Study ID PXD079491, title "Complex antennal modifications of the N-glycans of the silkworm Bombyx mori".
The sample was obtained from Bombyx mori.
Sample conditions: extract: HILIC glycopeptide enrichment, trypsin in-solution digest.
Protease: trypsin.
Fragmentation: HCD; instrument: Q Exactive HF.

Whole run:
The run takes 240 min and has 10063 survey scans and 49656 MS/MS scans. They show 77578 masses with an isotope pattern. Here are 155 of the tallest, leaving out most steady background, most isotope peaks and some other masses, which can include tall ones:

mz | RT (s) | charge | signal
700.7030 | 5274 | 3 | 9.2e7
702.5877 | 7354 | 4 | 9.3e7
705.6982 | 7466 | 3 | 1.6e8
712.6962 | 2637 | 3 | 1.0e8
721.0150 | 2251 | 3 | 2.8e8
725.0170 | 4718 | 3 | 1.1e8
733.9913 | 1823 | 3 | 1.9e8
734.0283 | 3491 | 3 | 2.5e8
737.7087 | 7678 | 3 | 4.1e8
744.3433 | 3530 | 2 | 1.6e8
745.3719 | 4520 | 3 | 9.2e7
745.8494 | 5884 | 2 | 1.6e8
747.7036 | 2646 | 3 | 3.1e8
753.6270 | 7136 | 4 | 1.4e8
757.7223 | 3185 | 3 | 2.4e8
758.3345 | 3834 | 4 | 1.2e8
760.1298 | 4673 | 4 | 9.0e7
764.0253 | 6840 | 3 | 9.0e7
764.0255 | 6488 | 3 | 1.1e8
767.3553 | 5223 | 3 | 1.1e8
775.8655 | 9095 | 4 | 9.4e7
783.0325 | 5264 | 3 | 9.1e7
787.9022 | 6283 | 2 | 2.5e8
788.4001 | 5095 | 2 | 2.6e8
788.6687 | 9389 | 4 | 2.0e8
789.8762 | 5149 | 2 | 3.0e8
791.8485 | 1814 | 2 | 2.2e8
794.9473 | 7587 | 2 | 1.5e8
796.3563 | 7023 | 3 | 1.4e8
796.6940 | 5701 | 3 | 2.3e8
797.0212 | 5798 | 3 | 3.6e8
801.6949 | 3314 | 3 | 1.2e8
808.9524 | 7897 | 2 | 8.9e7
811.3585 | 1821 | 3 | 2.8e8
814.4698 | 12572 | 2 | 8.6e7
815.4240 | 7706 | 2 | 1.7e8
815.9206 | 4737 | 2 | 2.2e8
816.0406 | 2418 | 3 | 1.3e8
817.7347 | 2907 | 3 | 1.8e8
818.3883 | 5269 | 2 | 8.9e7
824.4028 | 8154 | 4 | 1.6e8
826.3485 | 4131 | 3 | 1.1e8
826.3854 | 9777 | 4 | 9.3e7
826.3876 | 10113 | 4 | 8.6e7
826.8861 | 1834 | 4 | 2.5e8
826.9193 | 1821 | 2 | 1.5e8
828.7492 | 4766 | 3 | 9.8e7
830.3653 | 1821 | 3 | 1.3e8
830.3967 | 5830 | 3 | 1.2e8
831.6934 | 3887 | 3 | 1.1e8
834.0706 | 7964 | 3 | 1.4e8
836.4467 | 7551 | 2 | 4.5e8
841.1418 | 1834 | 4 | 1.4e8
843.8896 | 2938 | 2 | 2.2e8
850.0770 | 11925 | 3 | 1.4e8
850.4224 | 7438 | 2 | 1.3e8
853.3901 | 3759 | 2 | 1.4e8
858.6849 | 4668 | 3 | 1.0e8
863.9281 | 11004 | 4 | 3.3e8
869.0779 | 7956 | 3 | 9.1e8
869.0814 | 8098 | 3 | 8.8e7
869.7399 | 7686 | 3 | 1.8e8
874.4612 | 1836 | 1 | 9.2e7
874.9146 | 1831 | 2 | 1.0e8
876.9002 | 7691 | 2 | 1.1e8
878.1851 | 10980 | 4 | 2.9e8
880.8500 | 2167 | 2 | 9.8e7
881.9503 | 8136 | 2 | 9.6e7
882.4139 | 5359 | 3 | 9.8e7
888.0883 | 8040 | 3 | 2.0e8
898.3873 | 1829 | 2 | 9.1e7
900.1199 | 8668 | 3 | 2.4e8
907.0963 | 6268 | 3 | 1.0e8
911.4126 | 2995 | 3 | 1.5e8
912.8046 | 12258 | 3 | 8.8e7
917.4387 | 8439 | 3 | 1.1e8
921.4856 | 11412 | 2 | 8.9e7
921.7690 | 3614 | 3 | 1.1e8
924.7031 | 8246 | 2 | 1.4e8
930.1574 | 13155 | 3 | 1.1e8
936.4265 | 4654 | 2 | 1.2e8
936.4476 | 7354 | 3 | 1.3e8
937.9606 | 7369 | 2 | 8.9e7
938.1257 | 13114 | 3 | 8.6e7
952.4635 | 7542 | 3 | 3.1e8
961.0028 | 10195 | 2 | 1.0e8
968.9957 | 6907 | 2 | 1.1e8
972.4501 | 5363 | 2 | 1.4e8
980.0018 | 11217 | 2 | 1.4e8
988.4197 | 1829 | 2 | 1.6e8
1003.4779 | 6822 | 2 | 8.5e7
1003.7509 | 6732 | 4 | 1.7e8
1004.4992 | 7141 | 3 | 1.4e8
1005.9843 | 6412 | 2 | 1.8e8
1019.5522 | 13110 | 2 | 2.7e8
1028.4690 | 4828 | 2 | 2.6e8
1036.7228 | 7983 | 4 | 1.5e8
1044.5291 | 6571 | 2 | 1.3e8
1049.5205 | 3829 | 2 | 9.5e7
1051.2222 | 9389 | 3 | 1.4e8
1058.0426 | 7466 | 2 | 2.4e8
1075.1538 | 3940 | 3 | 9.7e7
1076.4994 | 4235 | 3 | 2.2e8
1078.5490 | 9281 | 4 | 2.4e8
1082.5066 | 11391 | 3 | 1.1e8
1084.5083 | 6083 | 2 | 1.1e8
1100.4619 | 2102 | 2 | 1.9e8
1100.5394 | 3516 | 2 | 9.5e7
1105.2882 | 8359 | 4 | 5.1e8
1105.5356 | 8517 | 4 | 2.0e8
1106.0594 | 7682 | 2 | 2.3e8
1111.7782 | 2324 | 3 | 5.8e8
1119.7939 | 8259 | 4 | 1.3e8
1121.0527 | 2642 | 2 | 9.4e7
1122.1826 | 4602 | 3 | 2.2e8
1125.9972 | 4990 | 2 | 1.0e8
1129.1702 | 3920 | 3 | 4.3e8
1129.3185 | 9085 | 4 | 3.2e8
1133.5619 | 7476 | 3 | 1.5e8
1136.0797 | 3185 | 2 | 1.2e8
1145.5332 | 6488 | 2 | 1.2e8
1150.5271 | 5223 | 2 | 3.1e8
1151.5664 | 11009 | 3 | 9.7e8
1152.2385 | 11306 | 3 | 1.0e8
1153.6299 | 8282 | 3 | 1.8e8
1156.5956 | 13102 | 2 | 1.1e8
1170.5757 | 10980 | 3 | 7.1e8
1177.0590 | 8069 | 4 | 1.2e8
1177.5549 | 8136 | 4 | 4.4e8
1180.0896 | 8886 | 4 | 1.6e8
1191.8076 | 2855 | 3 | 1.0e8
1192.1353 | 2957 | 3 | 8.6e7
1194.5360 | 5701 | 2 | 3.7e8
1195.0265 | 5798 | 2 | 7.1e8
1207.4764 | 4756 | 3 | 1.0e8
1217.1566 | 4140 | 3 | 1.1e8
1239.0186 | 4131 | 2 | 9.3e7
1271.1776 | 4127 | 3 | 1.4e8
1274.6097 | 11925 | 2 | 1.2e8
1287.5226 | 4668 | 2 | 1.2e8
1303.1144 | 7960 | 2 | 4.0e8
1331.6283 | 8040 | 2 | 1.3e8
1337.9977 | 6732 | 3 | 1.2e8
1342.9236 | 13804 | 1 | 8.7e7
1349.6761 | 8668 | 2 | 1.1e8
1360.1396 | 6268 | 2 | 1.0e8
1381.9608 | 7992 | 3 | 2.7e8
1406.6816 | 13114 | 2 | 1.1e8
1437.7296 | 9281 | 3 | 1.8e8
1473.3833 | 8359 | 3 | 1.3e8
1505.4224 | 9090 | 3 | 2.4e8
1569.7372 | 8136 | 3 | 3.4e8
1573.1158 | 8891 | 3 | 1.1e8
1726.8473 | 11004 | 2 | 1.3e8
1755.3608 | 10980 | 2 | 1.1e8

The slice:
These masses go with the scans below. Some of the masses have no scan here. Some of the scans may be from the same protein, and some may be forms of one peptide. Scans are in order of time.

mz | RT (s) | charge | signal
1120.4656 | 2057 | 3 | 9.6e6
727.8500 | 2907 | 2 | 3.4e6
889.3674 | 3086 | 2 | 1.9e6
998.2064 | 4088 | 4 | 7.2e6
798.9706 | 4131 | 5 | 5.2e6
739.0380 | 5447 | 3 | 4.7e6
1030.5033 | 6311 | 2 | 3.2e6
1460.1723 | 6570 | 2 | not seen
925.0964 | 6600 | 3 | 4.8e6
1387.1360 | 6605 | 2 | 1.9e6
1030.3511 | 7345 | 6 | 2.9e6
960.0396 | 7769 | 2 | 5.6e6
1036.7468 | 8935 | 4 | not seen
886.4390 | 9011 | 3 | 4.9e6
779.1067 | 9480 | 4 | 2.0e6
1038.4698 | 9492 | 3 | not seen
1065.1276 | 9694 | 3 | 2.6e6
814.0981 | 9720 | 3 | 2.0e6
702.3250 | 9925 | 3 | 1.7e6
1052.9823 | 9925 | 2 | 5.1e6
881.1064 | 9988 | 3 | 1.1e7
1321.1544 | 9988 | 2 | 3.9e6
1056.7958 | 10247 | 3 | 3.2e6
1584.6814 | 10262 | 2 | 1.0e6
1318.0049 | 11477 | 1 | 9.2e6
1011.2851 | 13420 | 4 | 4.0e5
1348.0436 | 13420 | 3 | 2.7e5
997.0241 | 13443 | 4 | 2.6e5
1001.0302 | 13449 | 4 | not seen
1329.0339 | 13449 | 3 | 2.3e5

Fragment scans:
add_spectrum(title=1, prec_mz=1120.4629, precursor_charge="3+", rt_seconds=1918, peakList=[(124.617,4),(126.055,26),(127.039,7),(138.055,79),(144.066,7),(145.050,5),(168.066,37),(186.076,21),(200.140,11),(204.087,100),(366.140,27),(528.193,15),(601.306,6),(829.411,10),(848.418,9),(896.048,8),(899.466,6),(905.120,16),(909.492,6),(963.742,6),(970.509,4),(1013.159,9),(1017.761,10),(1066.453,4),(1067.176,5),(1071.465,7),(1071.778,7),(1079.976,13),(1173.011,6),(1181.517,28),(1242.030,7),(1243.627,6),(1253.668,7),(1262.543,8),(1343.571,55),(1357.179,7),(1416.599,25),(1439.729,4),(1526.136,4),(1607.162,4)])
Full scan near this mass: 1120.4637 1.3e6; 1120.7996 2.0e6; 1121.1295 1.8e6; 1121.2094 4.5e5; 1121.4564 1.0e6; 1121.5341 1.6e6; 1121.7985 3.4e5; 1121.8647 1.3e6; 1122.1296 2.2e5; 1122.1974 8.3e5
Assignment: unassigned

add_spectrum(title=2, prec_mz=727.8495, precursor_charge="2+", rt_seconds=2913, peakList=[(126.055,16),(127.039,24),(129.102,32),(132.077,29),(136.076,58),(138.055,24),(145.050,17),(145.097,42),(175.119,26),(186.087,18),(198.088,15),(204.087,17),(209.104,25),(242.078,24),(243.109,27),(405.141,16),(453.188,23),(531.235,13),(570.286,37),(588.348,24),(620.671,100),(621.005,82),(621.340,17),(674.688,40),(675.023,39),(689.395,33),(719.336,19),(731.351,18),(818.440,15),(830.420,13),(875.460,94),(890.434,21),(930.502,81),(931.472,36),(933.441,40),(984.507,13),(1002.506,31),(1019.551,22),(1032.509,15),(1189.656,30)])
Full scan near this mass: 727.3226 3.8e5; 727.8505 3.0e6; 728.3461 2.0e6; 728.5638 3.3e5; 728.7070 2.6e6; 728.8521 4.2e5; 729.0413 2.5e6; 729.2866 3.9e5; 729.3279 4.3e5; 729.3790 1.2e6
Assignment: WEHATVTVC[Carbamidomethyl]HSK (almost certain)
Source protein: C-1-tetrahydrofolate synthase, cytoplasmic (101743494, A0A8R1WIE0)
Annotation: 129.10 is y1-H2O, 453.19 is b3, 531.24 is y4, 570.29 is y10^2+, 719.34 is precursor-NH3^2+, 731.35 is y6, 830.42 is y7, 931.47 is y8, 1002.51 is y9

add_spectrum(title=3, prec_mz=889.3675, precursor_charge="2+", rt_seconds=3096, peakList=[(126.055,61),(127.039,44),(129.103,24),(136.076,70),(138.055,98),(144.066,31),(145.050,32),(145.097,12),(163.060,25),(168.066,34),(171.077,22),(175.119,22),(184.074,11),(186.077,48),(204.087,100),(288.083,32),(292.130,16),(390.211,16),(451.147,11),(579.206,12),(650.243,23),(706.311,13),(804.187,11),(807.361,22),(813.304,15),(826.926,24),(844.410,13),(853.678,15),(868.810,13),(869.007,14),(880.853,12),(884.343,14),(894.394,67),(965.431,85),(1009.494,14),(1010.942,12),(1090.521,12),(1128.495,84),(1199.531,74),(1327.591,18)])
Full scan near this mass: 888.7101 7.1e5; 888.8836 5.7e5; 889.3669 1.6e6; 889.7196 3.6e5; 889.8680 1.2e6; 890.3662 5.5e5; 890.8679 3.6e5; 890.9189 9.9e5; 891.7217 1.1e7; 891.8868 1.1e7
Assignment: DGDYQAYASTNSDTNR (almost certain)
Source protein: Microvitellogenin-like (A0A8R2DNQ6)
Annotation: 136.08 is Imm-Y, 175.12 is y1, 288.08 is b3, 292.13 is internal-YQ, 390.21 is y3, 451.15 is b4, 579.21 is b5, 650.24 is b6, 706.31 is y6, 807.36 is y7, 813.30 is b7, 880.85 is precursor-NH3^2+, 884.34 is b8, 894.39 is y8, 965.43 is y9, 1128.50 is y10, 1199.53 is y11, 1327.59 is y12

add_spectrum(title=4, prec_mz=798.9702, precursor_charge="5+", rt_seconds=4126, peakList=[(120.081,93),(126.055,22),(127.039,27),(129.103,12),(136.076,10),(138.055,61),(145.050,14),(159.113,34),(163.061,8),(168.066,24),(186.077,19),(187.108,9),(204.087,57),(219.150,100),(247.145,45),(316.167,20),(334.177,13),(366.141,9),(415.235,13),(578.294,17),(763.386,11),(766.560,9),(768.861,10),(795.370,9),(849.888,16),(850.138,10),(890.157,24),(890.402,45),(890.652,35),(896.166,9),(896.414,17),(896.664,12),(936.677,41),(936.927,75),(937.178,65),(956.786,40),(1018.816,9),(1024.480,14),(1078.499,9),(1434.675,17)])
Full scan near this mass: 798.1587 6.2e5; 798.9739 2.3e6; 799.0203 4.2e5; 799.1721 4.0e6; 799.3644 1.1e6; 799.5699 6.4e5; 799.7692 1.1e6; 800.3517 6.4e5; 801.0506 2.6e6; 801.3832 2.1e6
Assignment: not identified

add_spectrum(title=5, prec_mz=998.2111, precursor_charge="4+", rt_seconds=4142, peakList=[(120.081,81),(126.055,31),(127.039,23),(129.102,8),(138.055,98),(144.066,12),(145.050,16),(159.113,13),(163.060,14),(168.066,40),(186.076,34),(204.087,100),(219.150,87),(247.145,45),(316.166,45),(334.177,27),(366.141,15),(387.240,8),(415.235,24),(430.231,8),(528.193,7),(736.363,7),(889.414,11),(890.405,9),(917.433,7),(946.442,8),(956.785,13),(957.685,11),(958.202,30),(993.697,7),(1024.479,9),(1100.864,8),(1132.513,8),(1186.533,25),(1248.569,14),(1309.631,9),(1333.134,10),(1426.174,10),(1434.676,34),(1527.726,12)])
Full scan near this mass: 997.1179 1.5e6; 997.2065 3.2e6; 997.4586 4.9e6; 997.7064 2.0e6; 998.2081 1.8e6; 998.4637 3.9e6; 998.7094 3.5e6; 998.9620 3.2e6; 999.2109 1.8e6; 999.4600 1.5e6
Assignment: none found

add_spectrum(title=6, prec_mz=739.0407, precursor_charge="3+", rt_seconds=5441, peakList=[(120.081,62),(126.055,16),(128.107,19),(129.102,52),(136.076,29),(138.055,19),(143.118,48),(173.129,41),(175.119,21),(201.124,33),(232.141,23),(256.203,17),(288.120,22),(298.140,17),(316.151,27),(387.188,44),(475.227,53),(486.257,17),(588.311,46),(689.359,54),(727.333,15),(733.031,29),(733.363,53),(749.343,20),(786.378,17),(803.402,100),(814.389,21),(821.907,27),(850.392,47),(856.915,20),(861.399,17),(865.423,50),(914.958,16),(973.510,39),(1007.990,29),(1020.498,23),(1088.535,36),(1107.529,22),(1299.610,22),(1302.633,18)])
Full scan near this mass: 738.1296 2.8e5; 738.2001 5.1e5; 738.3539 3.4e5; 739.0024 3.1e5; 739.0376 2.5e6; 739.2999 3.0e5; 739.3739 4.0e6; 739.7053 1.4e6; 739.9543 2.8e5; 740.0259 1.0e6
Assignment: VTDAVSPDKDVDGLNTINEGR (almost certain)
Source protein: C-1-tetrahydrofolate synthase, cytoplasmic (101743494, A0A8R1WIE0)
Annotation: 173.13 is a2, 175.12 is y1, 201.12 is b2, 232.14 is y2, 288.12 is internal-TDA, 298.14 is b3-H2O, 316.15 is b3, 387.19 is b4, 475.23 is y4, 486.26 is b5, 588.31 is y5, 689.36 is y6, 733.03 is precursor-H2O^3+, 733.36 is precursor-NH3^3+, 786.38 is y7-NH3, 803.40 is y7, 814.39 is b16^2+, 821.91 is y15^2+, 856.92 is y16-NH3^2+, 865.42 is y16^2+, 914.96 is y17^2+, 973.51 is y9, 1007.99 is y19^2+, 1088.54 is y10, 1299.61 is b13, 1302.63 is y12

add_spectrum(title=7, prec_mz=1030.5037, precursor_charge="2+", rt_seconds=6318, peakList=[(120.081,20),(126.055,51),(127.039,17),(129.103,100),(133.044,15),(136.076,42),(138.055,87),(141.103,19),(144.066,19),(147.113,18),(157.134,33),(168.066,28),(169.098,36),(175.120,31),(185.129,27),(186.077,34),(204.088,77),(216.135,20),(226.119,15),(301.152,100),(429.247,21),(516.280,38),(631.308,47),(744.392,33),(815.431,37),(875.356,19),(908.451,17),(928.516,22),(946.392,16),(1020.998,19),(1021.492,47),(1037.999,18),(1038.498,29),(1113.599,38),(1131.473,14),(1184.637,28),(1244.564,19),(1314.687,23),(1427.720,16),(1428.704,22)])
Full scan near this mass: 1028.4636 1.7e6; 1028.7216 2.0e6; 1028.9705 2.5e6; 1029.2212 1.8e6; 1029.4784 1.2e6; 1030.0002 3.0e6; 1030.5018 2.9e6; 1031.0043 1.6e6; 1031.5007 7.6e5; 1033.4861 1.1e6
Assignment: ALTDC[Carbamidomethyl]ANEAGQLALDSKPAN via the M+1 peak (almost certain)
Source protein: Uncharacterized protein (A0A8R2R4S7)
Annotation: 133.04 is Imm-C(cam), 141.10 is internal-PA-CO, 157.13 is a2, 169.10 is internal-PA, 185.13 is b2, 216.14 is internal-SK, 301.15 is y3, 429.25 is y4, 516.28 is y5, 631.31 is y6, 744.39 is y7, 815.43 is y8, 875.36 is b8, 928.52 is y9, 946.39 is b9, 1021.00 is precursor-H2O^2+, 1021.49 is precursor-NH3^2+, 1113.60 is y11, 1131.47 is b11, 1184.64 is y12, 1244.56 is b12, 1427.72 is y14

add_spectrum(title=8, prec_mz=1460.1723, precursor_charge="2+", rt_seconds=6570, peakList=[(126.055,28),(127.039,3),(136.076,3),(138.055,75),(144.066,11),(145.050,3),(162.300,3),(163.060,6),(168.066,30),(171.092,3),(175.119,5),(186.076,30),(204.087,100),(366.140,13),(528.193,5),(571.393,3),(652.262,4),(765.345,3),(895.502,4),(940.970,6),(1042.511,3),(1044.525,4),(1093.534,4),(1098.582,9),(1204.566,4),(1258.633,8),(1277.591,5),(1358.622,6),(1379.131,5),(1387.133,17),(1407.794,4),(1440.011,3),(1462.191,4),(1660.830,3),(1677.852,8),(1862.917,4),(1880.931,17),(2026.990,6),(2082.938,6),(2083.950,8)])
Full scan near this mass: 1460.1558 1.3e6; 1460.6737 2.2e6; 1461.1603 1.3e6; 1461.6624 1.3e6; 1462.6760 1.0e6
Assignment: none found

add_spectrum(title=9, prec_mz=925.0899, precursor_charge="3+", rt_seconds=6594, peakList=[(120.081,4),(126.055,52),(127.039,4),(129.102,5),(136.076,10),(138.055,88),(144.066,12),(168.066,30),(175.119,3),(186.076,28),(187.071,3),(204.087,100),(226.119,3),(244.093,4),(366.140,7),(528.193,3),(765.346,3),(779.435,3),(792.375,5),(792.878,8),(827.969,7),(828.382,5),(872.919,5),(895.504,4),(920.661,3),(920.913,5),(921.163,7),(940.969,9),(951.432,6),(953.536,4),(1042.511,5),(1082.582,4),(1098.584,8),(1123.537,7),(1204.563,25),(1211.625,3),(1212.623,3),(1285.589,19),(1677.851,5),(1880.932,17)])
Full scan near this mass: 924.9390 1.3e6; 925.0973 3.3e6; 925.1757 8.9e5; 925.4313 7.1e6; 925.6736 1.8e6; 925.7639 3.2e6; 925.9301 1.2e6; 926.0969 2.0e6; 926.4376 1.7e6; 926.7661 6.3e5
Assignment: not identified

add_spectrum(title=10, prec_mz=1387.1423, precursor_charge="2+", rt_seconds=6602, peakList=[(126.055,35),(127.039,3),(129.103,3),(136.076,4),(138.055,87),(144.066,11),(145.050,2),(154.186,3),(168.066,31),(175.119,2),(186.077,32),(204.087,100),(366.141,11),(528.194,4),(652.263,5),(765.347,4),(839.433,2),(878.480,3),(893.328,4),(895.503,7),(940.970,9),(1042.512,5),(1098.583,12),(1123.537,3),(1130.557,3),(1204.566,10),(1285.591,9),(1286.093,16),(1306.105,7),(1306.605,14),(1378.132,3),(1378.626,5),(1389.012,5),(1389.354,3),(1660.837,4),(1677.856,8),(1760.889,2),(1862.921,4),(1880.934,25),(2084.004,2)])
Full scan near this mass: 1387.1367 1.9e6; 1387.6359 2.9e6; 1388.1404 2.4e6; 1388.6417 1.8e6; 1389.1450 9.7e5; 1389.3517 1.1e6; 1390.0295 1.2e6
Assignment: unassigned

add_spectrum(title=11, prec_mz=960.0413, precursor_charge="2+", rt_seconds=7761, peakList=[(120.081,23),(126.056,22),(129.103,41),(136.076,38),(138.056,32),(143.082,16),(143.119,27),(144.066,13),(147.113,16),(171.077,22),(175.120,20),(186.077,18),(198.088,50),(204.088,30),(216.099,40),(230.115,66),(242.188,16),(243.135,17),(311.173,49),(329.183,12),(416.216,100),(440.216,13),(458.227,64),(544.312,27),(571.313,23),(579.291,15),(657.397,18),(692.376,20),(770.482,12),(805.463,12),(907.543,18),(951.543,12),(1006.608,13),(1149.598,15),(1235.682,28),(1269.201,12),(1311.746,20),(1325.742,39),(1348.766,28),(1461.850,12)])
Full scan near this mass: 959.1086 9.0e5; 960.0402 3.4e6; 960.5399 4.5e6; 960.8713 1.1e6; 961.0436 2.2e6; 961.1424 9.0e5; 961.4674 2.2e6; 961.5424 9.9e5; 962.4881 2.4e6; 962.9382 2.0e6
Assignment: AGTIMPLTLFSRSPRSGK (more likely than not)
Source protein: Ionotropic glutamate receptor L-glutamate and glycine-binding domain-containing protein (A0A8R2LXY6), if the peptide is right
Annotation: 120.08 is Imm-F, 129.10 is y1-H2O, 147.11 is y1, 230.12 is b3, 544.31 is y5, 1235.68 is y11, 1348.77 is y12

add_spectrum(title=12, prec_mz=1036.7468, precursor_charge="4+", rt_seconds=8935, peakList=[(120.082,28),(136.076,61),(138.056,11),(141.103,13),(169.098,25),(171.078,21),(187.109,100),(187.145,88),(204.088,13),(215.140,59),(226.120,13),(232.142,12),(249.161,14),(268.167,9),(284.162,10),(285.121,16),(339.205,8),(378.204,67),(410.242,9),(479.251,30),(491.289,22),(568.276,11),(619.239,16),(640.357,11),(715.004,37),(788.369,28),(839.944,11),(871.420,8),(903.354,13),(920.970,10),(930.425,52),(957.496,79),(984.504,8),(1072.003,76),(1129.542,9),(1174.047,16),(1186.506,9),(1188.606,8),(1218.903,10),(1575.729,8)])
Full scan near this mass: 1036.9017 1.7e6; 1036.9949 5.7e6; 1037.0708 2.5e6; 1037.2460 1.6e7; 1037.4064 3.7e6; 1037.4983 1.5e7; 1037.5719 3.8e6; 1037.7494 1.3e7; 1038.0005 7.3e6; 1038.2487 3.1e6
Assignment: unassigned

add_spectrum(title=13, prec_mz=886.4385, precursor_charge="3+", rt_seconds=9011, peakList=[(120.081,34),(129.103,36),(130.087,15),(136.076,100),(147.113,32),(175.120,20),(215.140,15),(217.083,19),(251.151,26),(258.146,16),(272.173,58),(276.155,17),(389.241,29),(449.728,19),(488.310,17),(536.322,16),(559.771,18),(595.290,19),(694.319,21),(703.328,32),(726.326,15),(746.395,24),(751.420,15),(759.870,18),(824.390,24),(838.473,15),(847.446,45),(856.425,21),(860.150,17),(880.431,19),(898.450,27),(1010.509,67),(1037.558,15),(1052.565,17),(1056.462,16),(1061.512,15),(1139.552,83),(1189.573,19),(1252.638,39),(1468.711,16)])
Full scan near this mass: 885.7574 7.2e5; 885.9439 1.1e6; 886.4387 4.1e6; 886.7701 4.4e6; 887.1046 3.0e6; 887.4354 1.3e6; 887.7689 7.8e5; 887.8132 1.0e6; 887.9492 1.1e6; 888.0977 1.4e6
Assignment: IHTIASQM[Oxidation]YGASEIEYTEEVLEK (almost certain)
Source protein: C-1-tetrahydrofolate synthase, cytoplasmic (101743494, A0A8R1WIE0)
Annotation: 129.10 is y1-H2O, 130.09 is y1-NH3, 136.08 is Imm-Y, 147.11 is y1, 215.14 is internal-TI, 217.08 is internal-SE, 251.15 is b2, 258.15 is y2-H2O, 276.16 is y2, 389.24 is y3, 449.73 is b8^2+, 488.31 is y4, 536.32 is b5, 559.77 is b10^2+, 595.29 is b11^2+, 694.32 is b13-H2O^2+, 703.33 is b13^2+, 746.40 is y6, 751.42 is b7, 759.87 is b14^2+, 824.39 is b15^2+, 847.45 is y7, 898.45 is b8, 1010.51 is y8, 1061.51 is b9, 1139.55 is y9, 1189.57 is b11, 1252.64 is y10, 1468.71 is y12

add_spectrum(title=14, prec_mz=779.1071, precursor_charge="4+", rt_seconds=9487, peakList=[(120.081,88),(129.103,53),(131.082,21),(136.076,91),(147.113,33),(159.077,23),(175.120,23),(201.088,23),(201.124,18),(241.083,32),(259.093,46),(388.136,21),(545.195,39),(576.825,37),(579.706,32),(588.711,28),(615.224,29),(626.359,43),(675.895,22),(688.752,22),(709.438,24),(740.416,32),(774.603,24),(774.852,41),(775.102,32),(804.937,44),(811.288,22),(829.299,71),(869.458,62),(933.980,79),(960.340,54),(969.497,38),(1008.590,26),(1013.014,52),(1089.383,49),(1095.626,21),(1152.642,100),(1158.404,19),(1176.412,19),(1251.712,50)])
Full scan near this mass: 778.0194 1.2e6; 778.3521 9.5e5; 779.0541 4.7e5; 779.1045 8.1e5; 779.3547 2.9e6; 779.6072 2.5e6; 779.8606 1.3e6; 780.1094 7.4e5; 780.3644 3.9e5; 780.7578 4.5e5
Assignment: SGDDHTSEMESAEEEEVVGSGELAQHLLK (almost certain)
Source protein: Nucleosome assembly protein (692892, A0A8R2DN66)
Annotation: 129.10 is y1-H2O, 131.08 is internal-SA-CO, 147.11 is y1, 159.08 is internal-SA, 201.09 is internal-AE, 241.08 is internal-EE-H2O, 259.09 is internal-EE, 388.14 is internal-EEE, 545.20 is b10^2+, 576.83 is y11^2+, 579.71 is b11-H2O^2+, 588.71 is b11^2+, 615.22 is b12-H2O^2+, 626.36 is y12^2+, 675.90 is y13^2+, 688.75 is b13^2+, 709.44 is y6, 740.42 is y14^2+, 774.60 is precursor-H2O^4+, 774.85 is precursor-NH3^4+, 775.10 is precursor-NH3^4+ 13C, 804.94 is y15^2+, 811.29 is b8-H2O, 829.30 is b8, 869.46 is y16^2+, 933.98 is y17^2+, 960.34 is b9, 969.50 is y18^2+, 1008.59 is y9, 1013.01 is y19^2+, 1089.38 is b10, 1095.63 is y10, 1152.64 is y11, 1158.40 is b11-H2O, 1176.41 is b11, 1251.71 is y12

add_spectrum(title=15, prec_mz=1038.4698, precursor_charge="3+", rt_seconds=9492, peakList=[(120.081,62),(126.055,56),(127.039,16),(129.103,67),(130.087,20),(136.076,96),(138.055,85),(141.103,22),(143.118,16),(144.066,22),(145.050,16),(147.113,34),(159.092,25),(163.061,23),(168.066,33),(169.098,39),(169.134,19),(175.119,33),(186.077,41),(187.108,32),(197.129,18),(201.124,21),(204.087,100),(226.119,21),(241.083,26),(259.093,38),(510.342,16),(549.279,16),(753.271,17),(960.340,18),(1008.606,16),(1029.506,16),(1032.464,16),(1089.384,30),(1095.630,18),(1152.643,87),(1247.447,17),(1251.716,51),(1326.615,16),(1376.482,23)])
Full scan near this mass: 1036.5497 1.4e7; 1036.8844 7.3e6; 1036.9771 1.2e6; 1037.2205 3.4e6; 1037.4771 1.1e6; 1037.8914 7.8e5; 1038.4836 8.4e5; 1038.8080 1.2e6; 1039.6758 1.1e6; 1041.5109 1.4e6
The same neutral mass as scan 14, in a different charge state and at about the same time. Recurring here: scan 14's b9, b10, y1, y10, y11 and y12.
Assignment: SGDDHTSEMESAEEEEVVGSGELAQHLLK (highly likely)
Source protein: Nucleosome assembly protein (692892, A0A8R2DN66)
Annotation: 129.10 is y1-H2O, 130.09 is y1-NH3, 147.11 is y1, 510.34 is y4, 753.27 is b14^2+, 960.34 is b9, 1032.46 is precursor-H2O^3+, 1089.38 is b10, 1095.63 is y10, 1152.64 is y11, 1247.45 is b12, 1251.72 is y12, 1376.48 is b13

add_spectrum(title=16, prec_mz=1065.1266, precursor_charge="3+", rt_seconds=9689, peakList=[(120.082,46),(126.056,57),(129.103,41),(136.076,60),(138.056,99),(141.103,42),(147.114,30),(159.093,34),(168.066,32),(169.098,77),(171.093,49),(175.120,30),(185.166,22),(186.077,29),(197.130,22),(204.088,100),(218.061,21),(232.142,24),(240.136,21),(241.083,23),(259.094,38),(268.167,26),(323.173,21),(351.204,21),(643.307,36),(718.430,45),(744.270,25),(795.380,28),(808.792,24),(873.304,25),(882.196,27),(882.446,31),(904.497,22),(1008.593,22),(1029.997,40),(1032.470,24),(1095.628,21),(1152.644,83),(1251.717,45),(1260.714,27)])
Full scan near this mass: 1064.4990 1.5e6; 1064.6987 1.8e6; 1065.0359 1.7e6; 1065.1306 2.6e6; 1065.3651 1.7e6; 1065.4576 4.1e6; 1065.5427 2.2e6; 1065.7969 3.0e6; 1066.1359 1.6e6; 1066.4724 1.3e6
Relative to scan 14, this peptide measures about 79.96 Da heavier. Shared peaks include that scan's y1, y9, y10, y11 and y12.
Assignment: S[Phospho]GDDHTSEMESAEEEEVVGSGELAQHLLK (about even); alternatively SGDDHTS[Phospho]EMESAEEEEVVGSGELAQHLLK (less likely); alternatively SGDDHTSEMES[Phospho]AEEEEVVGSGELAQHLLK (less likely); alternatively SGDDHT[Phospho]SEMESAEEEEVVGSGELAQHLLK (less likely)
Too few site-determining ions to place the modification firmly.
Source protein: Nucleosome assembly protein (692892, A0A8R2DN66)
Annotation under the best match: 129.10 is y1-H2O, 147.11 is y1, 744.27 is b14-H3PO4^2+, 808.79 is b15-H3PO4^2+, 873.30 is b16-H3PO4^2+, 1008.59 is y9, 1032.47 is precursor-H3PO4^3+, 1095.63 is y10, 1152.64 is y11, 1251.72 is y12

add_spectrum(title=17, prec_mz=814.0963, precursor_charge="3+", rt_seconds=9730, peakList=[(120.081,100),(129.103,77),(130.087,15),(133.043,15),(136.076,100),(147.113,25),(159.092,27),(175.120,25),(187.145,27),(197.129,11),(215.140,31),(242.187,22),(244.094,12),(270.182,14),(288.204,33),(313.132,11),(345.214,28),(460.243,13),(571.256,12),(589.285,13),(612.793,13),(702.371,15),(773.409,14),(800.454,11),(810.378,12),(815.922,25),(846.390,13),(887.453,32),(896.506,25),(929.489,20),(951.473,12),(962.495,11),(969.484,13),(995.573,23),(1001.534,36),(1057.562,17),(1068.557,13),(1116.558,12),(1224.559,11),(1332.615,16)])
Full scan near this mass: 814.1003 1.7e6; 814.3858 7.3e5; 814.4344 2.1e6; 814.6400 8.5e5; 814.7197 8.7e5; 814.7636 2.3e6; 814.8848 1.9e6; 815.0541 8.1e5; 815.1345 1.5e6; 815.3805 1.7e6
Assignment: GSWIKPGAVVIDC[Carbamidomethyl]GINAIEDPTK (almost certain)
Source protein: C-1-tetrahydrofolate synthase, cytoplasmic (101743494, A0A8R1WIE0)
Annotation: 129.10 is y1-H2O, 130.09 is y1-NH3, 133.04 is Imm-C(cam), 147.11 is y1, 159.09 is Imm-W, 270.18 is internal-AVV, 313.13 is b3-H2O, 345.21 is y3, 460.24 is y4, 589.29 is y5, 702.37 is y6, 773.41 is y7, 887.45 is y8, 896.51 is b9, 995.57 is b10, 1057.56 is y10, 1332.62 is y12

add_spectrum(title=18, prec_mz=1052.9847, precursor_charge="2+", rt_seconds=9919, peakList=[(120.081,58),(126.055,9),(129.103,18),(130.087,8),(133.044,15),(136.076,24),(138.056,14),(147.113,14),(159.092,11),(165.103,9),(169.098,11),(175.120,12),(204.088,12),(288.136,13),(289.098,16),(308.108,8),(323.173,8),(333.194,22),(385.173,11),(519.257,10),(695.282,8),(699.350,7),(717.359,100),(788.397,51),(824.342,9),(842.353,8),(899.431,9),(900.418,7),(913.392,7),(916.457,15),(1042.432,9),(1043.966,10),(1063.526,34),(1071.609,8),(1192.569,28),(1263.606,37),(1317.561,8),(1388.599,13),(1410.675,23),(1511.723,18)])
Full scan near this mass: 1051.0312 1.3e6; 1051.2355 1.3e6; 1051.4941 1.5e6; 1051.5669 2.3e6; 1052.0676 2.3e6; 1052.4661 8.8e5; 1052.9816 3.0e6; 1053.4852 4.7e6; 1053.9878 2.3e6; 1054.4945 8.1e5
Assignment: ASFC[Carbamidomethyl]QTFAEFQAPTGEWK (almost certain)
Source protein: Cytochrome c oxidase subunit 4 (780848, Q1HQ98)
Annotation: 120.08 is Imm-F, 129.10 is y1-H2O, 130.09 is y1-NH3, 133.04 is Imm-C(cam), 147.11 is y1, 159.09 is Imm-W, 169.10 is internal-AP, 288.14 is b3-H2O, 289.10 is internal-C[Carbamidomethyl]Q, 308.11 is internal-FC[Carbamidomethyl], 333.19 is y2, 385.17 is internal-PTGE, 519.26 is y4, 695.28 is b6, 699.35 is y6-H2O, 717.36 is y6, 788.40 is y7, 824.34 is b7-H2O, 842.35 is b7, 899.43 is y8-NH3, 900.42 is y15^2+, 913.39 is b8, 916.46 is y8, 1042.43 is b9, 1043.97 is precursor-H2O^2+, 1063.53 is y9, 1192.57 is y10, 1263.61 is y11, 1317.56 is b11, 1388.60 is b12, 1410.68 is y12, 1511.72 is y13

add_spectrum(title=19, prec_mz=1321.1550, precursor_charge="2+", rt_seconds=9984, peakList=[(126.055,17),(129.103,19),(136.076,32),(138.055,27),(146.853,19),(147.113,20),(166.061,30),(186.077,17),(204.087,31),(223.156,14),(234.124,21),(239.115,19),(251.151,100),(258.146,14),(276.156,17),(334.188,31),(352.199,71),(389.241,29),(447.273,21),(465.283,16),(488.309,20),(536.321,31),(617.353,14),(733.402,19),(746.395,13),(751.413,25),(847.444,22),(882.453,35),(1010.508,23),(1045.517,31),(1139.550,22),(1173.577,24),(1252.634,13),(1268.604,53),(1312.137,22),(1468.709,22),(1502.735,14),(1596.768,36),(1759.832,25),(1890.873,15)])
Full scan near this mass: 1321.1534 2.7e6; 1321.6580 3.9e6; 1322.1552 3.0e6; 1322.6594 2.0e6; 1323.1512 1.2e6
Compared with scan 13, this peptide measures about 16.00 Da lighter. Shared peaks include scan 13's y3, y4, y6, y7, y8, y9, y10 and y12. Shifted by that mass: that scan's b8 to 882.45, b9 to 1045.52, b11 to 1173.58.
Assignment: IHTIASQMYGASEIEYTEEVLEK (almost certain)
Source protein: C-1-tetrahydrofolate synthase, cytoplasmic (101743494, A0A8R1WIE0)
Annotation: 129.10 is y1-H2O, 136.08 is Imm-Y, 147.11 is y1, 223.16 is a2, 239.12 is internal-HT, 251.15 is b2, 258.15 is y2-H2O, 276.16 is y2, 334.19 is b3-H2O, 352.20 is b3, 389.24 is y3, 447.27 is b4-H2O, 465.28 is b4, 488.31 is y4, 536.32 is b5, 617.35 is y5, 733.40 is b7-H2O, 746.40 is y6, 751.41 is b7, 847.44 is y7, 882.45 is b8, 1010.51 is y8, 1045.52 is b9, 1139.55 is y9, 1173.58 is b11, 1252.63 is y10, 1312.14 is precursor-H2O^2+, 1468.71 is y12, 1502.74 is b14, 1596.77 is y14, 1759.83 is y15, 1890.87 is y16

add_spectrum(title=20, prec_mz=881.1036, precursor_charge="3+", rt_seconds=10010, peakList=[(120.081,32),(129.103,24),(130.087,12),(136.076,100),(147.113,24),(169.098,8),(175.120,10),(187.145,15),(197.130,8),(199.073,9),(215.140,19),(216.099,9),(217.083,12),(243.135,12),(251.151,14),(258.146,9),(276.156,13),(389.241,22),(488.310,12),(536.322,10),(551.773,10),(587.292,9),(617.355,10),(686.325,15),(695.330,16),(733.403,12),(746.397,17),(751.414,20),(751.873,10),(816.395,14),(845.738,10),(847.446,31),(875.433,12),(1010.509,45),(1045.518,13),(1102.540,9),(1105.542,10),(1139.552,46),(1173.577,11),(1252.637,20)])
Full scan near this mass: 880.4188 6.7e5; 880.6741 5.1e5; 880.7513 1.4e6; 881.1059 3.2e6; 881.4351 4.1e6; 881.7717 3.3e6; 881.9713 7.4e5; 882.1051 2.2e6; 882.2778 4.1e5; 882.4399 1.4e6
The same neutral mass as scan 19, in a different charge state and at about the same time. Recurring here: that scan's y3, y4, y5, y6, y7, y8, y9 and y10.
Assignment: IHTIASQMYGASEIEYTEEVLEK (almost certain)
Source protein: C-1-tetrahydrofolate synthase, cytoplasmic (101743494, A0A8R1WIE0)
Annotation: 129.10 is y1-H2O, 130.09 is y1-NH3, 136.08 is Imm-Y, 147.11 is y1, 187.15 is internal-TI-CO, 197.13 is internal-TI-H2O, 199.07 is internal-SE-H2O, 215.14 is internal-TI, 216.10 is internal-SQ, 217.08 is internal-SE, 243.14 is internal-EI, 251.15 is b2, 258.15 is y2-H2O, 276.16 is y2, 389.24 is y3, 488.31 is y4, 536.32 is b5, 551.77 is b10^2+, 587.29 is b11^2+, 617.36 is y5, 686.33 is b13-H2O^2+, 695.33 is b13^2+, 733.40 is b7-H2O, 746.40 is y6, 751.41 is b7, 751.87 is b14^2+, 816.40 is b15^2+, 847.45 is y7, 1010.51 is y8, 1045.52 is b9, 1102.54 is b10, 1139.55 is y9, 1173.58 is b11, 1252.64 is y10

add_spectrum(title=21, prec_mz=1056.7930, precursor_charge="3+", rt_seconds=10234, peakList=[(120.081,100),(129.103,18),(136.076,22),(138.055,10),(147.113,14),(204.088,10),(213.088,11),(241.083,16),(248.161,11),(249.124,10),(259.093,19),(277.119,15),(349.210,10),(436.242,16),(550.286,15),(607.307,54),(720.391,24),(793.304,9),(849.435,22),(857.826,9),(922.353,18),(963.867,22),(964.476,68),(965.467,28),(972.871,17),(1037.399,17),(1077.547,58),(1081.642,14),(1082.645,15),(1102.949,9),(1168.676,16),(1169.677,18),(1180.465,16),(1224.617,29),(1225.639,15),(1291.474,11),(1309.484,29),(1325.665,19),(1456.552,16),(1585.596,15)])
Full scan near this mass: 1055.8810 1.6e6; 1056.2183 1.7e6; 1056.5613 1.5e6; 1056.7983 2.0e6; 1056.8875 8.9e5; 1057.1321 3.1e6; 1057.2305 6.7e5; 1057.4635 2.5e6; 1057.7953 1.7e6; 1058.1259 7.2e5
Assignment: ESFEEHYEEEFEEETFIDELGNSTTK (almost certain)
Source protein: Uncharacterized protein (A0A8R2R4S7)
Annotation: 120.08 is Imm-F, 129.10 is y1-H2O, 136.08 is Imm-Y, 147.11 is y1, 241.08 is internal-EE-H2O, 248.16 is y2, 249.12 is internal-TF, 259.09 is internal-EE, 277.12 is internal-FE, 349.21 is y3, 436.24 is y4, 550.29 is y5, 607.31 is y6, 720.39 is y7, 793.30 is b12^2+, 849.44 is y8, 857.83 is b13^2+, 922.35 is b7, 963.87 is b15-H2O^2+, 972.87 is b15^2+, 1037.40 is b16-H2O^2+, 1077.55 is y10, 1102.95 is b17^2+, 1224.62 is y11, 1291.47 is b10-H2O, 1309.48 is b10, 1325.67 is y12, 1456.55 is b11, 1585.60 is b12

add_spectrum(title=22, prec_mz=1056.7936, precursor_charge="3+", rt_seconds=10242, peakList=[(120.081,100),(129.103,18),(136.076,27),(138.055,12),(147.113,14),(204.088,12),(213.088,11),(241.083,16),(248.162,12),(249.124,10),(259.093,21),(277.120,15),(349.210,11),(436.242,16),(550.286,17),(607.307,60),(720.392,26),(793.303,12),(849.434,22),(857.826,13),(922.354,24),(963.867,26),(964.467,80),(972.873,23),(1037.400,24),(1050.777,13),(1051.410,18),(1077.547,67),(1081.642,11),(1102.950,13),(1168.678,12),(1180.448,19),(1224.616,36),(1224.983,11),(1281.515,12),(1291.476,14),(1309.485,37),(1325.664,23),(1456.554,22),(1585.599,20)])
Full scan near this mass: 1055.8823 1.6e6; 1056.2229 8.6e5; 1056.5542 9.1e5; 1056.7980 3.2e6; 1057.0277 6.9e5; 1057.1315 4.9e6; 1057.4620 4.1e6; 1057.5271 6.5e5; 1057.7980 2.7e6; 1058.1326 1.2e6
Same precursor as scan 21 and at about the same time. Shared peaks include scan 21's y4, y5, y6, y7, y8, y10, y11 and y12.
Assignment: ESFEEHYEEEFEEETFIDELGNSTTK (almost certain)
Source protein: Uncharacterized protein (A0A8R2R4S7)
Annotation: 120.08 is Imm-F, 129.10 is y1-H2O, 136.08 is Imm-Y, 147.11 is y1, 241.08 is internal-EE-H2O, 248.16 is y2, 249.12 is internal-TF, 259.09 is internal-EE, 277.12 is internal-FE, 349.21 is y3, 436.24 is y4, 550.29 is y5, 607.31 is y6, 720.39 is y7, 793.30 is b12^2+, 849.43 is y8, 857.83 is b13^2+, 922.35 is b7, 963.87 is b15-H2O^2+, 964.47 is y9, 972.87 is b15^2+, 1037.40 is b16-H2O^2+, 1050.78 is precursor-H2O^3+, 1051.41 is b8, 1077.55 is y10, 1102.95 is b17^2+, 1180.45 is b9, 1224.62 is y11, 1224.98 is b19^2+, 1281.52 is b20^2+, 1291.48 is b10-H2O, 1309.49 is b10, 1325.66 is y12, 1456.55 is b11, 1585.60 is b12

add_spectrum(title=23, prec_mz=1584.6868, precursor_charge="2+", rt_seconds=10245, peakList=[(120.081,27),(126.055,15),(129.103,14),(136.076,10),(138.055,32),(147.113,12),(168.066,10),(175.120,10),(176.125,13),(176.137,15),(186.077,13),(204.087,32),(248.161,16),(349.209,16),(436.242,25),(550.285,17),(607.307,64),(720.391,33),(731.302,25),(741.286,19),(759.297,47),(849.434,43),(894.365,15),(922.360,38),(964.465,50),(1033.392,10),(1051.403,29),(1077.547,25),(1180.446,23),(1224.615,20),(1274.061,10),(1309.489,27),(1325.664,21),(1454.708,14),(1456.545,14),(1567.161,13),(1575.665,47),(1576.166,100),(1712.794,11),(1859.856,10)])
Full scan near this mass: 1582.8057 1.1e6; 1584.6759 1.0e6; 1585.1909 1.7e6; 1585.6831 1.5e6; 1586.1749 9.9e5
Same neutral mass as scan 22, in a different charge state and at about the same time. Recurring here: that scan's y5, y6, y7, y8, y9, y10, y11 and y12.
Assignment: ESFEEHYEEEFEEETFIDELGNSTTK (almost certain)
Source protein: Uncharacterized protein (A0A8R2R4S7)
Annotation: 120.08 is Imm-F, 129.10 is y1-H2O, 136.08 is Imm-Y, 147.11 is y1, 248.16 is y2, 349.21 is y3, 436.24 is y4, 550.29 is y5, 607.31 is y6, 720.39 is y7, 731.30 is a6, 741.29 is b6-H2O, 759.30 is b6, 849.43 is y8, 894.37 is a7, 922.36 is b7, 964.47 is y9, 1033.39 is b8-H2O, 1051.40 is b8, 1077.55 is y10, 1180.45 is b9, 1224.62 is y11, 1274.06 is y21^2+, 1309.49 is b10, 1325.66 is y12, 1454.71 is y13, 1575.67 is precursor-H2O^2+, 1576.17 is precursor-NH3^2+, 1712.79 is y15, 1859.86 is y16

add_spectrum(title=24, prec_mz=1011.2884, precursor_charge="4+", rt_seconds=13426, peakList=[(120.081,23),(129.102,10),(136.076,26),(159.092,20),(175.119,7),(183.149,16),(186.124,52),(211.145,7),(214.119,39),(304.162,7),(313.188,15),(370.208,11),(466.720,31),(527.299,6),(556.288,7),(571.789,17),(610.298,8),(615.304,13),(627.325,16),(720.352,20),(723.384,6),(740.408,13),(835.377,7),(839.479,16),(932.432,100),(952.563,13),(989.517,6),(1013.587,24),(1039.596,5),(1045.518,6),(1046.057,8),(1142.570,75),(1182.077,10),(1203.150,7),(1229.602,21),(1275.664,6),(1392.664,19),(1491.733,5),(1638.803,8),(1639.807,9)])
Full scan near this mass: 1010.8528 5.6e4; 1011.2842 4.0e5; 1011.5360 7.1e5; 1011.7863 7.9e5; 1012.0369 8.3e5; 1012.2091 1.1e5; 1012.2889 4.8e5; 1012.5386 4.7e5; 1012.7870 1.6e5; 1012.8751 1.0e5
Assignment: [Carbamidomethyl]-GVVGWALVLSSLAAWIYMAMKVFVYSPIPDSLSEER (more likely than not)
Source protein: Cytochrome c oxidase subunit 4 (780848, Q1HQ98), if the peptide is right
Annotation: 120.08 is Imm-F, 136.08 is Imm-Y, 159.09 is Imm-W, 175.12 is y1, 183.15 is internal-PI-CO, 186.12 is a2, 211.15 is internal-PI, 214.12 is b2, 304.16 is y2, 313.19 is b3, 370.21 is b4, 466.72 is y8^2+, 556.29 is b5, 571.79 is y10^2+, 615.30 is y11^2+, 627.33 is b6, 720.35 is y6, 740.41 is b7, 835.38 is y7, 839.48 is b8, 932.43 is y8, 952.56 is b9, 1039.60 is b10, 1045.52 is y9, 1142.57 is y10, 1229.60 is y11, 1392.66 is y12, 1491.73 is y13, 1638.80 is y14, 1639.81 is y14 13C

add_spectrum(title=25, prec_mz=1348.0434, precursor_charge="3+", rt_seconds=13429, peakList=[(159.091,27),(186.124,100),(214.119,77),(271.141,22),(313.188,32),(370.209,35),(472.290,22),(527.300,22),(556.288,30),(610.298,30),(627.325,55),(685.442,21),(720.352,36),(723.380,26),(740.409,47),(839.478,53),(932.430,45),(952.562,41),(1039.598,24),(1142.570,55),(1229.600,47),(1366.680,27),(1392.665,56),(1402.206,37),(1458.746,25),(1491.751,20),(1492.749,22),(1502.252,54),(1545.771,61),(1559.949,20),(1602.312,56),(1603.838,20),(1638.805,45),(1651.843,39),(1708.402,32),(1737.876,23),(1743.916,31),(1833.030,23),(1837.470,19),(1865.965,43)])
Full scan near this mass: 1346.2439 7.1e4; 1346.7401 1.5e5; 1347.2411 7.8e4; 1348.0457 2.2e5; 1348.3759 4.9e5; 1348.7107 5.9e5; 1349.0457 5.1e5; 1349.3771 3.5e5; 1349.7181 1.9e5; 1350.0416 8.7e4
Assignment: [Carbamidomethyl]-GVVGWALVLSSLAAWIYMAMKVFVYSPIPDSLSEER (about even)
Source protein: Cytochrome c oxidase subunit 4 (780848, Q1HQ98), if the peptide is right
Annotation: 159.09 is Imm-W, 186.12 is a2, 214.12 is b2, 313.19 is b3, 370.21 is b4, 556.29 is b5, 627.33 is b6, 720.35 is y6, 740.41 is b7, 839.48 is b8, 932.43 is y8, 952.56 is b9, 1039.60 is b10, 1142.57 is y10, 1229.60 is y11, 1366.68 is y23^2+, 1392.67 is y12, 1402.21 is y24^2+, 1458.75 is y25^2+, 1502.25 is y26^2+, 1545.77 is y27^2+, 1602.31 is y28^2+, 1638.81 is y14, 1651.84 is y29^2+, 1708.40 is y30^2+, 1737.88 is y15, 1743.92 is y31^2+, 1865.97 is y16

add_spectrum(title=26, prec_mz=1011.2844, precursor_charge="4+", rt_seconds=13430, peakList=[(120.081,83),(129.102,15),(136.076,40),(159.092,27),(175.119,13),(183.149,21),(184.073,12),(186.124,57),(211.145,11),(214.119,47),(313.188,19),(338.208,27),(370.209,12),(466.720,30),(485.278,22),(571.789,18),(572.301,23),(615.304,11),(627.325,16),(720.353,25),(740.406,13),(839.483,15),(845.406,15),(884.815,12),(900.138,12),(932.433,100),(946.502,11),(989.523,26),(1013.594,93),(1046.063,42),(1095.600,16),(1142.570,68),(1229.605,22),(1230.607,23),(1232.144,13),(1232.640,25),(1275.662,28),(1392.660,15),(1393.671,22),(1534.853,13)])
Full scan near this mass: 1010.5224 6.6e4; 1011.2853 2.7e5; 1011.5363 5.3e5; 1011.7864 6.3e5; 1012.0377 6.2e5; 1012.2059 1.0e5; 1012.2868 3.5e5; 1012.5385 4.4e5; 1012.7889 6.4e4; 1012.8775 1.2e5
Assignment: [Carbamidomethyl]-GVVGWALVLSSLAAWIYMAMKVFVYSPIPDSLSEER (about even)
Source protein: Cytochrome c oxidase subunit 4 (780848, Q1HQ98), if the peptide is right
Annotation: 120.08 is Imm-F, 136.08 is Imm-Y, 159.09 is Imm-W, 175.12 is y1, 183.15 is internal-PI-CO, 186.12 is a2, 211.15 is internal-PI, 214.12 is b2, 313.19 is b3, 370.21 is b4, 466.72 is y8^2+, 571.79 is y10^2+, 615.30 is y11^2+, 627.33 is b6, 720.35 is y6, 740.41 is b7, 839.48 is b8, 932.43 is y8, 1142.57 is y10, 1229.61 is y11, 1230.61 is y11 13C, 1392.66 is y12, 1393.67 is y12 13C

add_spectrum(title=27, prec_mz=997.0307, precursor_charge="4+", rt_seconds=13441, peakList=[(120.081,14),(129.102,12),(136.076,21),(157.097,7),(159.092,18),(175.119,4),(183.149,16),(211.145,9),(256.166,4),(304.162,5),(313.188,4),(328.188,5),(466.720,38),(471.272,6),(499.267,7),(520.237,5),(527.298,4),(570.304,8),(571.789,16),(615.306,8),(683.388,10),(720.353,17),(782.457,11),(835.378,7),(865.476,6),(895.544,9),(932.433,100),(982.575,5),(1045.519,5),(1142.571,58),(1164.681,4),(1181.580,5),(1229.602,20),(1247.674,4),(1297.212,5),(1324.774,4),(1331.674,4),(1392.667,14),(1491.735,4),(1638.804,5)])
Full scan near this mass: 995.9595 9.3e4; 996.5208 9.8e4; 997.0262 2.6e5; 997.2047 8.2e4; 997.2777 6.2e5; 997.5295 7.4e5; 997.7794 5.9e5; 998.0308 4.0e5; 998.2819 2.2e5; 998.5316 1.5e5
Assignment: GVVGWALVLSSLAAWIYMAMKVFVYSPIPDSLSEER (almost certain)
Source protein: Cytochrome c oxidase subunit 4 (780848, Q1HQ98)
Annotation: 120.08 is Imm-F, 129.10 is a2, 136.08 is Imm-Y, 157.10 is b2, 159.09 is Imm-W, 175.12 is y1, 183.15 is internal-PI-CO, 211.15 is internal-PI, 256.17 is b3, 304.16 is y2, 313.19 is b4, 466.72 is y8^2+, 471.27 is a5, 499.27 is b5, 520.24 is y4, 570.30 is b6, 571.79 is y10^2+, 615.31 is y11^2+, 683.39 is b7, 720.35 is y6, 782.46 is b8, 835.38 is y7, 895.54 is b9, 932.43 is y8, 982.58 is b10, 1045.52 is y9, 1142.57 is y10, 1164.68 is b12-H2O, 1181.58 is y20^2+, 1229.60 is y11, 1247.67 is b23^2+, 1297.21 is b24^2+, 1324.77 is b14, 1392.67 is y12, 1491.74 is y13, 1638.80 is y14

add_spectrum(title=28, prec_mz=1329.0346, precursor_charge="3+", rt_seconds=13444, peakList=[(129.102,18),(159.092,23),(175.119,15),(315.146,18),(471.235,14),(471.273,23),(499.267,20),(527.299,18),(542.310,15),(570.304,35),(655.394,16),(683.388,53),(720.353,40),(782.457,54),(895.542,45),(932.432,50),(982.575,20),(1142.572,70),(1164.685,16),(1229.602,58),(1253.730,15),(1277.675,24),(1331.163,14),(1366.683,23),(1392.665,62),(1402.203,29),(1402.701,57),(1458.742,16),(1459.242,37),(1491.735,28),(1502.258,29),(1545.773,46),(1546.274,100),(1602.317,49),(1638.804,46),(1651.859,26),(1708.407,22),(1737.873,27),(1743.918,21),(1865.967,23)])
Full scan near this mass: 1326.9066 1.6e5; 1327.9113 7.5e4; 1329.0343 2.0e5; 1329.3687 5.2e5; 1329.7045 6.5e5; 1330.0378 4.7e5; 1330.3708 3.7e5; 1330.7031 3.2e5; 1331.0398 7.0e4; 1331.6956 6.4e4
The same neutral mass as scan 27, in a different charge state and at about the same time. Shared peaks include scan 27's y1, y6, y8, y10, y11, y12, y13 and y14.
Assignment: GVVGWALVLSSLAAWIYMAMKVFVYSPIPDSLSEER (almost certain)
Source protein: Cytochrome c oxidase subunit 4 (780848, Q1HQ98)
Annotation: 129.10 is a2, 159.09 is Imm-W, 175.12 is y1, 315.15 is internal-GWA, 471.27 is a5, 499.27 is b5, 542.31 is a6, 570.30 is b6, 655.39 is a7, 683.39 is b7, 720.35 is y6, 782.46 is b8, 895.54 is b9, 932.43 is y8, 982.58 is b10, 1142.57 is y10, 1164.69 is b12-H2O, 1229.60 is y11, 1253.73 is b13, 1331.16 is y22^2+, 1366.68 is y23^2+, 1392.67 is y12, 1402.20 is y24^2+, 1402.70 is y24^2+ 13C, 1458.74 is y25^2+, 1459.24 is y25^2+ 13C, 1491.74 is y13, 1502.26 is y26^2+, 1545.77 is y27^2+, 1546.27 is y27^2+ 13C, 1602.32 is y28^2+, 1638.80 is y14, 1651.86 is y29^2+, 1737.87 is y15, 1743.92 is y31^2+, 1865.97 is y16

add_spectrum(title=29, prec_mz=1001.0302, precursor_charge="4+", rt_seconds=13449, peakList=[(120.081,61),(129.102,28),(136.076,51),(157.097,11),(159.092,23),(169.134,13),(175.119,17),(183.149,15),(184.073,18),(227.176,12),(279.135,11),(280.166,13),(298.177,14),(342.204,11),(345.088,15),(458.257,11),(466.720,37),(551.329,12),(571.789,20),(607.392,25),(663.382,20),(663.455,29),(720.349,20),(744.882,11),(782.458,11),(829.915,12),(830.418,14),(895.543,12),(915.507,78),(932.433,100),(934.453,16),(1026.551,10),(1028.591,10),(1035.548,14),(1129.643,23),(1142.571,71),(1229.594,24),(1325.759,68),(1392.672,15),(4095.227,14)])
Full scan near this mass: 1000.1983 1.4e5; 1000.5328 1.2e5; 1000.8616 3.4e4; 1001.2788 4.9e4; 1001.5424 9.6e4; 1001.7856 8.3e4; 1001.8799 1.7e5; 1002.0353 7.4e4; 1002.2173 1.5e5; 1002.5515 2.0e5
Assignment: GVVGWALVLSSLAAWIYM[Oxidation]AMKVFVYSPIPDSLSEER (about even); alternatively GVVGWALVLSSLAAWIYMAM[Oxidation]KVFVYSPIPDSLSEER (about even)
Too few site-determining ions to place the modification firmly.
Source protein: Cytochrome c oxidase subunit 4 (780848, Q1HQ98)
Annotation under the best match: 120.08 is Imm-F, 129.10 is a2, 136.08 is Imm-Y, 157.10 is b2, 159.09 is Imm-W, 175.12 is y1, 280.17 is internal-SPI-H2O, 298.18 is internal-SPI, 466.72 is y8^2+, 571.79 is y10^2+, 720.35 is y6, 782.46 is b8, 895.54 is b9, 932.43 is y8, 1142.57 is y10, 1229.59 is y11, 1392.67 is y12

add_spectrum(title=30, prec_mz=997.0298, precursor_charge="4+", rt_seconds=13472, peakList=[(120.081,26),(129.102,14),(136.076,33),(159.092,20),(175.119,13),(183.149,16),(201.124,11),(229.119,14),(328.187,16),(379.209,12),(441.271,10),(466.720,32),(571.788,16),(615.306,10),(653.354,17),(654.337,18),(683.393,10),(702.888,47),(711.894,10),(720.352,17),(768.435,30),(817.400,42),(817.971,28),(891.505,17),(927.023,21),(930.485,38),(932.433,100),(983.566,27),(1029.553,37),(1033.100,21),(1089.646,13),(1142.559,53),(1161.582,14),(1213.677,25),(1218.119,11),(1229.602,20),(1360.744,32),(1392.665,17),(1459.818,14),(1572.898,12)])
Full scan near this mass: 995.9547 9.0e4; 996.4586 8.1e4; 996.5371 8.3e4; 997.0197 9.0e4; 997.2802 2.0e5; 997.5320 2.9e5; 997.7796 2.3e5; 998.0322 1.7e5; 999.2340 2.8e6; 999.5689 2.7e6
The same precursor as scan 27. The peaks in common include scan 27's y1, y6, y8, y8^2+, y10^2+, y11, y11^2+ and y12.
Assignment: GVVGWALVLSSLAAWIYMAMKVFVYSPIPDSLSEER (about even)
Source protein: Cytochrome c oxidase subunit 4 (780848, Q1HQ98), if the peptide is right
Annotation: 120.08 is Imm-F, 129.10 is a2, 136.08 is Imm-Y, 159.09 is Imm-W, 175.12 is y1, 201.12 is internal-LS, 466.72 is y8^2+, 571.79 is y10^2+, 615.31 is y11^2+, 683.39 is b7, 720.35 is y6, 932.43 is y8, 1229.60 is y11, 1392.67 is y12

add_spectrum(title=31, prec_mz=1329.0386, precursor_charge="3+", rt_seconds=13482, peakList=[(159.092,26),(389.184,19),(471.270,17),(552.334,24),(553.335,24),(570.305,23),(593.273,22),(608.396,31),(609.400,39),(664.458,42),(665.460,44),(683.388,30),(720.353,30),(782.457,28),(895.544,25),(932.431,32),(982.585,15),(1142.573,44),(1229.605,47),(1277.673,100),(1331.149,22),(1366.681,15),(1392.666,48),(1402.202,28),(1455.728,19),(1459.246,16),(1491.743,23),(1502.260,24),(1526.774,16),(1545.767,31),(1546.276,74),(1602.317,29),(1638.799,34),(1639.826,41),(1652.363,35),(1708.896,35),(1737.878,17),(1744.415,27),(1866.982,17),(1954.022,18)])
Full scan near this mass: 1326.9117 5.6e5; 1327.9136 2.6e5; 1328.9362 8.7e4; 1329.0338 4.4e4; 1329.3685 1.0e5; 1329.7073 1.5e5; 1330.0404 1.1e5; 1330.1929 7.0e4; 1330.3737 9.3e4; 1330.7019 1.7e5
Same neutral mass as scan 27, in a different charge state. The peaks in common include scan 27's b10, y6, y8, y10, y11, y12, y13 and y14.
Assignment: GVVGWALVLSSLAAWIYMAMKVFVYSPIPDSLSEER (highly likely)
Source protein: Cytochrome c oxidase subunit 4 (780848, Q1HQ98)
Annotation: 159.09 is Imm-W, 570.31 is b6, 683.39 is b7, 720.35 is y6, 782.46 is b8, 895.54 is b9, 932.43 is y8, 982.59 is b10, 1142.57 is y10, 1229.61 is y11, 1331.15 is y22^2+, 1366.68 is y23^2+, 1392.67 is y12, 1402.20 is y24^2+, 1491.74 is y13, 1502.26 is y26^2+, 1545.77 is y27^2+, 1546.28 is y27^2+ 13C, 1602.32 is y28^2+, 1638.80 is y14, 1737.88 is y15

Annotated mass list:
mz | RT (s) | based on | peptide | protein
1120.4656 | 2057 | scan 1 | unknown | -
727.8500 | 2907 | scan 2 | WEHATVTVC[Carbamidomethyl]HSK | C-1-tetrahydrofolate synthase, cytoplasmic (A0A8R1WIE0)
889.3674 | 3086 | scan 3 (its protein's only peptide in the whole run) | DGDYQAYASTNSDTNR | Microvitellogenin-like (A0A8R2DNQ6) (rests on one peptide)
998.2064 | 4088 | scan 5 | unknown | -
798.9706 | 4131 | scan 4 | unknown | -
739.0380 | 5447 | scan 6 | VTDAVSPDKDVDGLNTINEGR | C-1-tetrahydrofolate synthase, cytoplasmic (A0A8R1WIE0)
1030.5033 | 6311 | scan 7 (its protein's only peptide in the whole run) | ALTDC[Carbamidomethyl]ANEAGQLALDSKPAN via the M+1 peak | Uncharacterized protein (A0A8R2R4S7) (rests on one peptide)
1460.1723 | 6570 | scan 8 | unknown | -
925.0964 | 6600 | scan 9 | unknown | -
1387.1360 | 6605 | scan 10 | unknown | -
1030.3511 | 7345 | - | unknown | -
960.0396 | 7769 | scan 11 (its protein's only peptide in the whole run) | AGTIMPLTLFSRSPRSGK (uncertain) | Ionotropic glutamate receptor L-glutamate and glycine-binding domain-containing protein (A0A8R2LXY6), if the peptide is right (rests on one peptide)
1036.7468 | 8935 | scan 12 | unknown | -
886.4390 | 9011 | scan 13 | IHTIASQM[Oxidation]YGASEIEYTEEVLEK | C-1-tetrahydrofolate synthase, cytoplasmic (A0A8R1WIE0)
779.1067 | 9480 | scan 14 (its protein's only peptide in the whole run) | SGDDHTSEMESAEEEEVVGSGELAQHLLK | Nucleosome assembly protein (A0A8R2DN66) (rests on one peptide)
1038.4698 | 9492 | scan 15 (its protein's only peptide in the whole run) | SGDDHTSEMESAEEEEVVGSGELAQHLLK | Nucleosome assembly protein (A0A8R2DN66) (rests on one peptide)
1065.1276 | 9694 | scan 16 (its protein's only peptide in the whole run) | S[Phospho]GDDHTSEMESAEEEEVVGSGELAQHLLK (site uncertain) | Nucleosome assembly protein (A0A8R2DN66) (rests on one peptide)
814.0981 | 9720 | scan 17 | GSWIKPGAVVIDC[Carbamidomethyl]GINAIEDPTK | C-1-tetrahydrofolate synthase, cytoplasmic (A0A8R1WIE0)
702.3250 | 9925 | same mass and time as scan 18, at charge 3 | ASFC[Carbamidomethyl]QTFAEFQAPTGEWK | Cytochrome c oxidase subunit 4 (Q1HQ98)
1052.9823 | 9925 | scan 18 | ASFC[Carbamidomethyl]QTFAEFQAPTGEWK | Cytochrome c oxidase subunit 4 (Q1HQ98)
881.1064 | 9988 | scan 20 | IHTIASQMYGASEIEYTEEVLEK | C-1-tetrahydrofolate synthase, cytoplasmic (A0A8R1WIE0)
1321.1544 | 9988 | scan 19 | IHTIASQMYGASEIEYTEEVLEK | C-1-tetrahydrofolate synthase, cytoplasmic (A0A8R1WIE0)
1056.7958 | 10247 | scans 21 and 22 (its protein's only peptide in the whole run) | ESFEEHYEEEFEEETFIDELGNSTTK | Uncharacterized protein (A0A8R2R4S7) (rests on one peptide)
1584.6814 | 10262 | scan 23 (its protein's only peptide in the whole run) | ESFEEHYEEEFEEETFIDELGNSTTK | Uncharacterized protein (A0A8R2R4S7) (rests on one peptide)
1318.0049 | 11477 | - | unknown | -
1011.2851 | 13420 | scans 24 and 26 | [Carbamidomethyl]-GVVGWALVLSSLAAWIYMAMKVFVYSPIPDSLSEER (uncertain) | Cytochrome c oxidase subunit 4 (Q1HQ98), if the peptide is right
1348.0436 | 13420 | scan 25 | [Carbamidomethyl]-GVVGWALVLSSLAAWIYMAMKVFVYSPIPDSLSEER (only a guess) | Cytochrome c oxidase subunit 4 (Q1HQ98), if the peptide is right
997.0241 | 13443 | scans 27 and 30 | GVVGWALVLSSLAAWIYMAMKVFVYSPIPDSLSEER | Cytochrome c oxidase subunit 4 (Q1HQ98)
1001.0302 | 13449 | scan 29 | GVVGWALVLSSLAAWIYM[Oxidation]AMKVFVYSPIPDSLSEER (site uncertain) | Cytochrome c oxidase subunit 4 (Q1HQ98)
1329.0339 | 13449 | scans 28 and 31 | GVVGWALVLSSLAAWIYMAMKVFVYSPIPDSLSEER | Cytochrome c oxidase subunit 4 (Q1HQ98)

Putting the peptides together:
- Scans 2, 6, 13, 17, 19 and 20: 4 peptides of C-1-tetrahydrofolate synthase, cytoplasmic (101743494, A0A8R1WIE0). These scans cover residues 113-133, 185-196, 222-244 and 824-846 of its 933 residues.
- Scans 7, 21, 22 and 23: 2 peptides of Uncharacterized protein (A0A8R2R4S7). These scans cover residues 41-66 and 97-116 of its 116 residues.
- Scans 18, 27, 28, 29 and 31: 2 peptides of Cytochrome c oxidase subunit 4 (780848, Q1HQ98). These scans cover residues 94-147 of its 178 residues. Scans 24, 25, 26 and 30 may belong here too.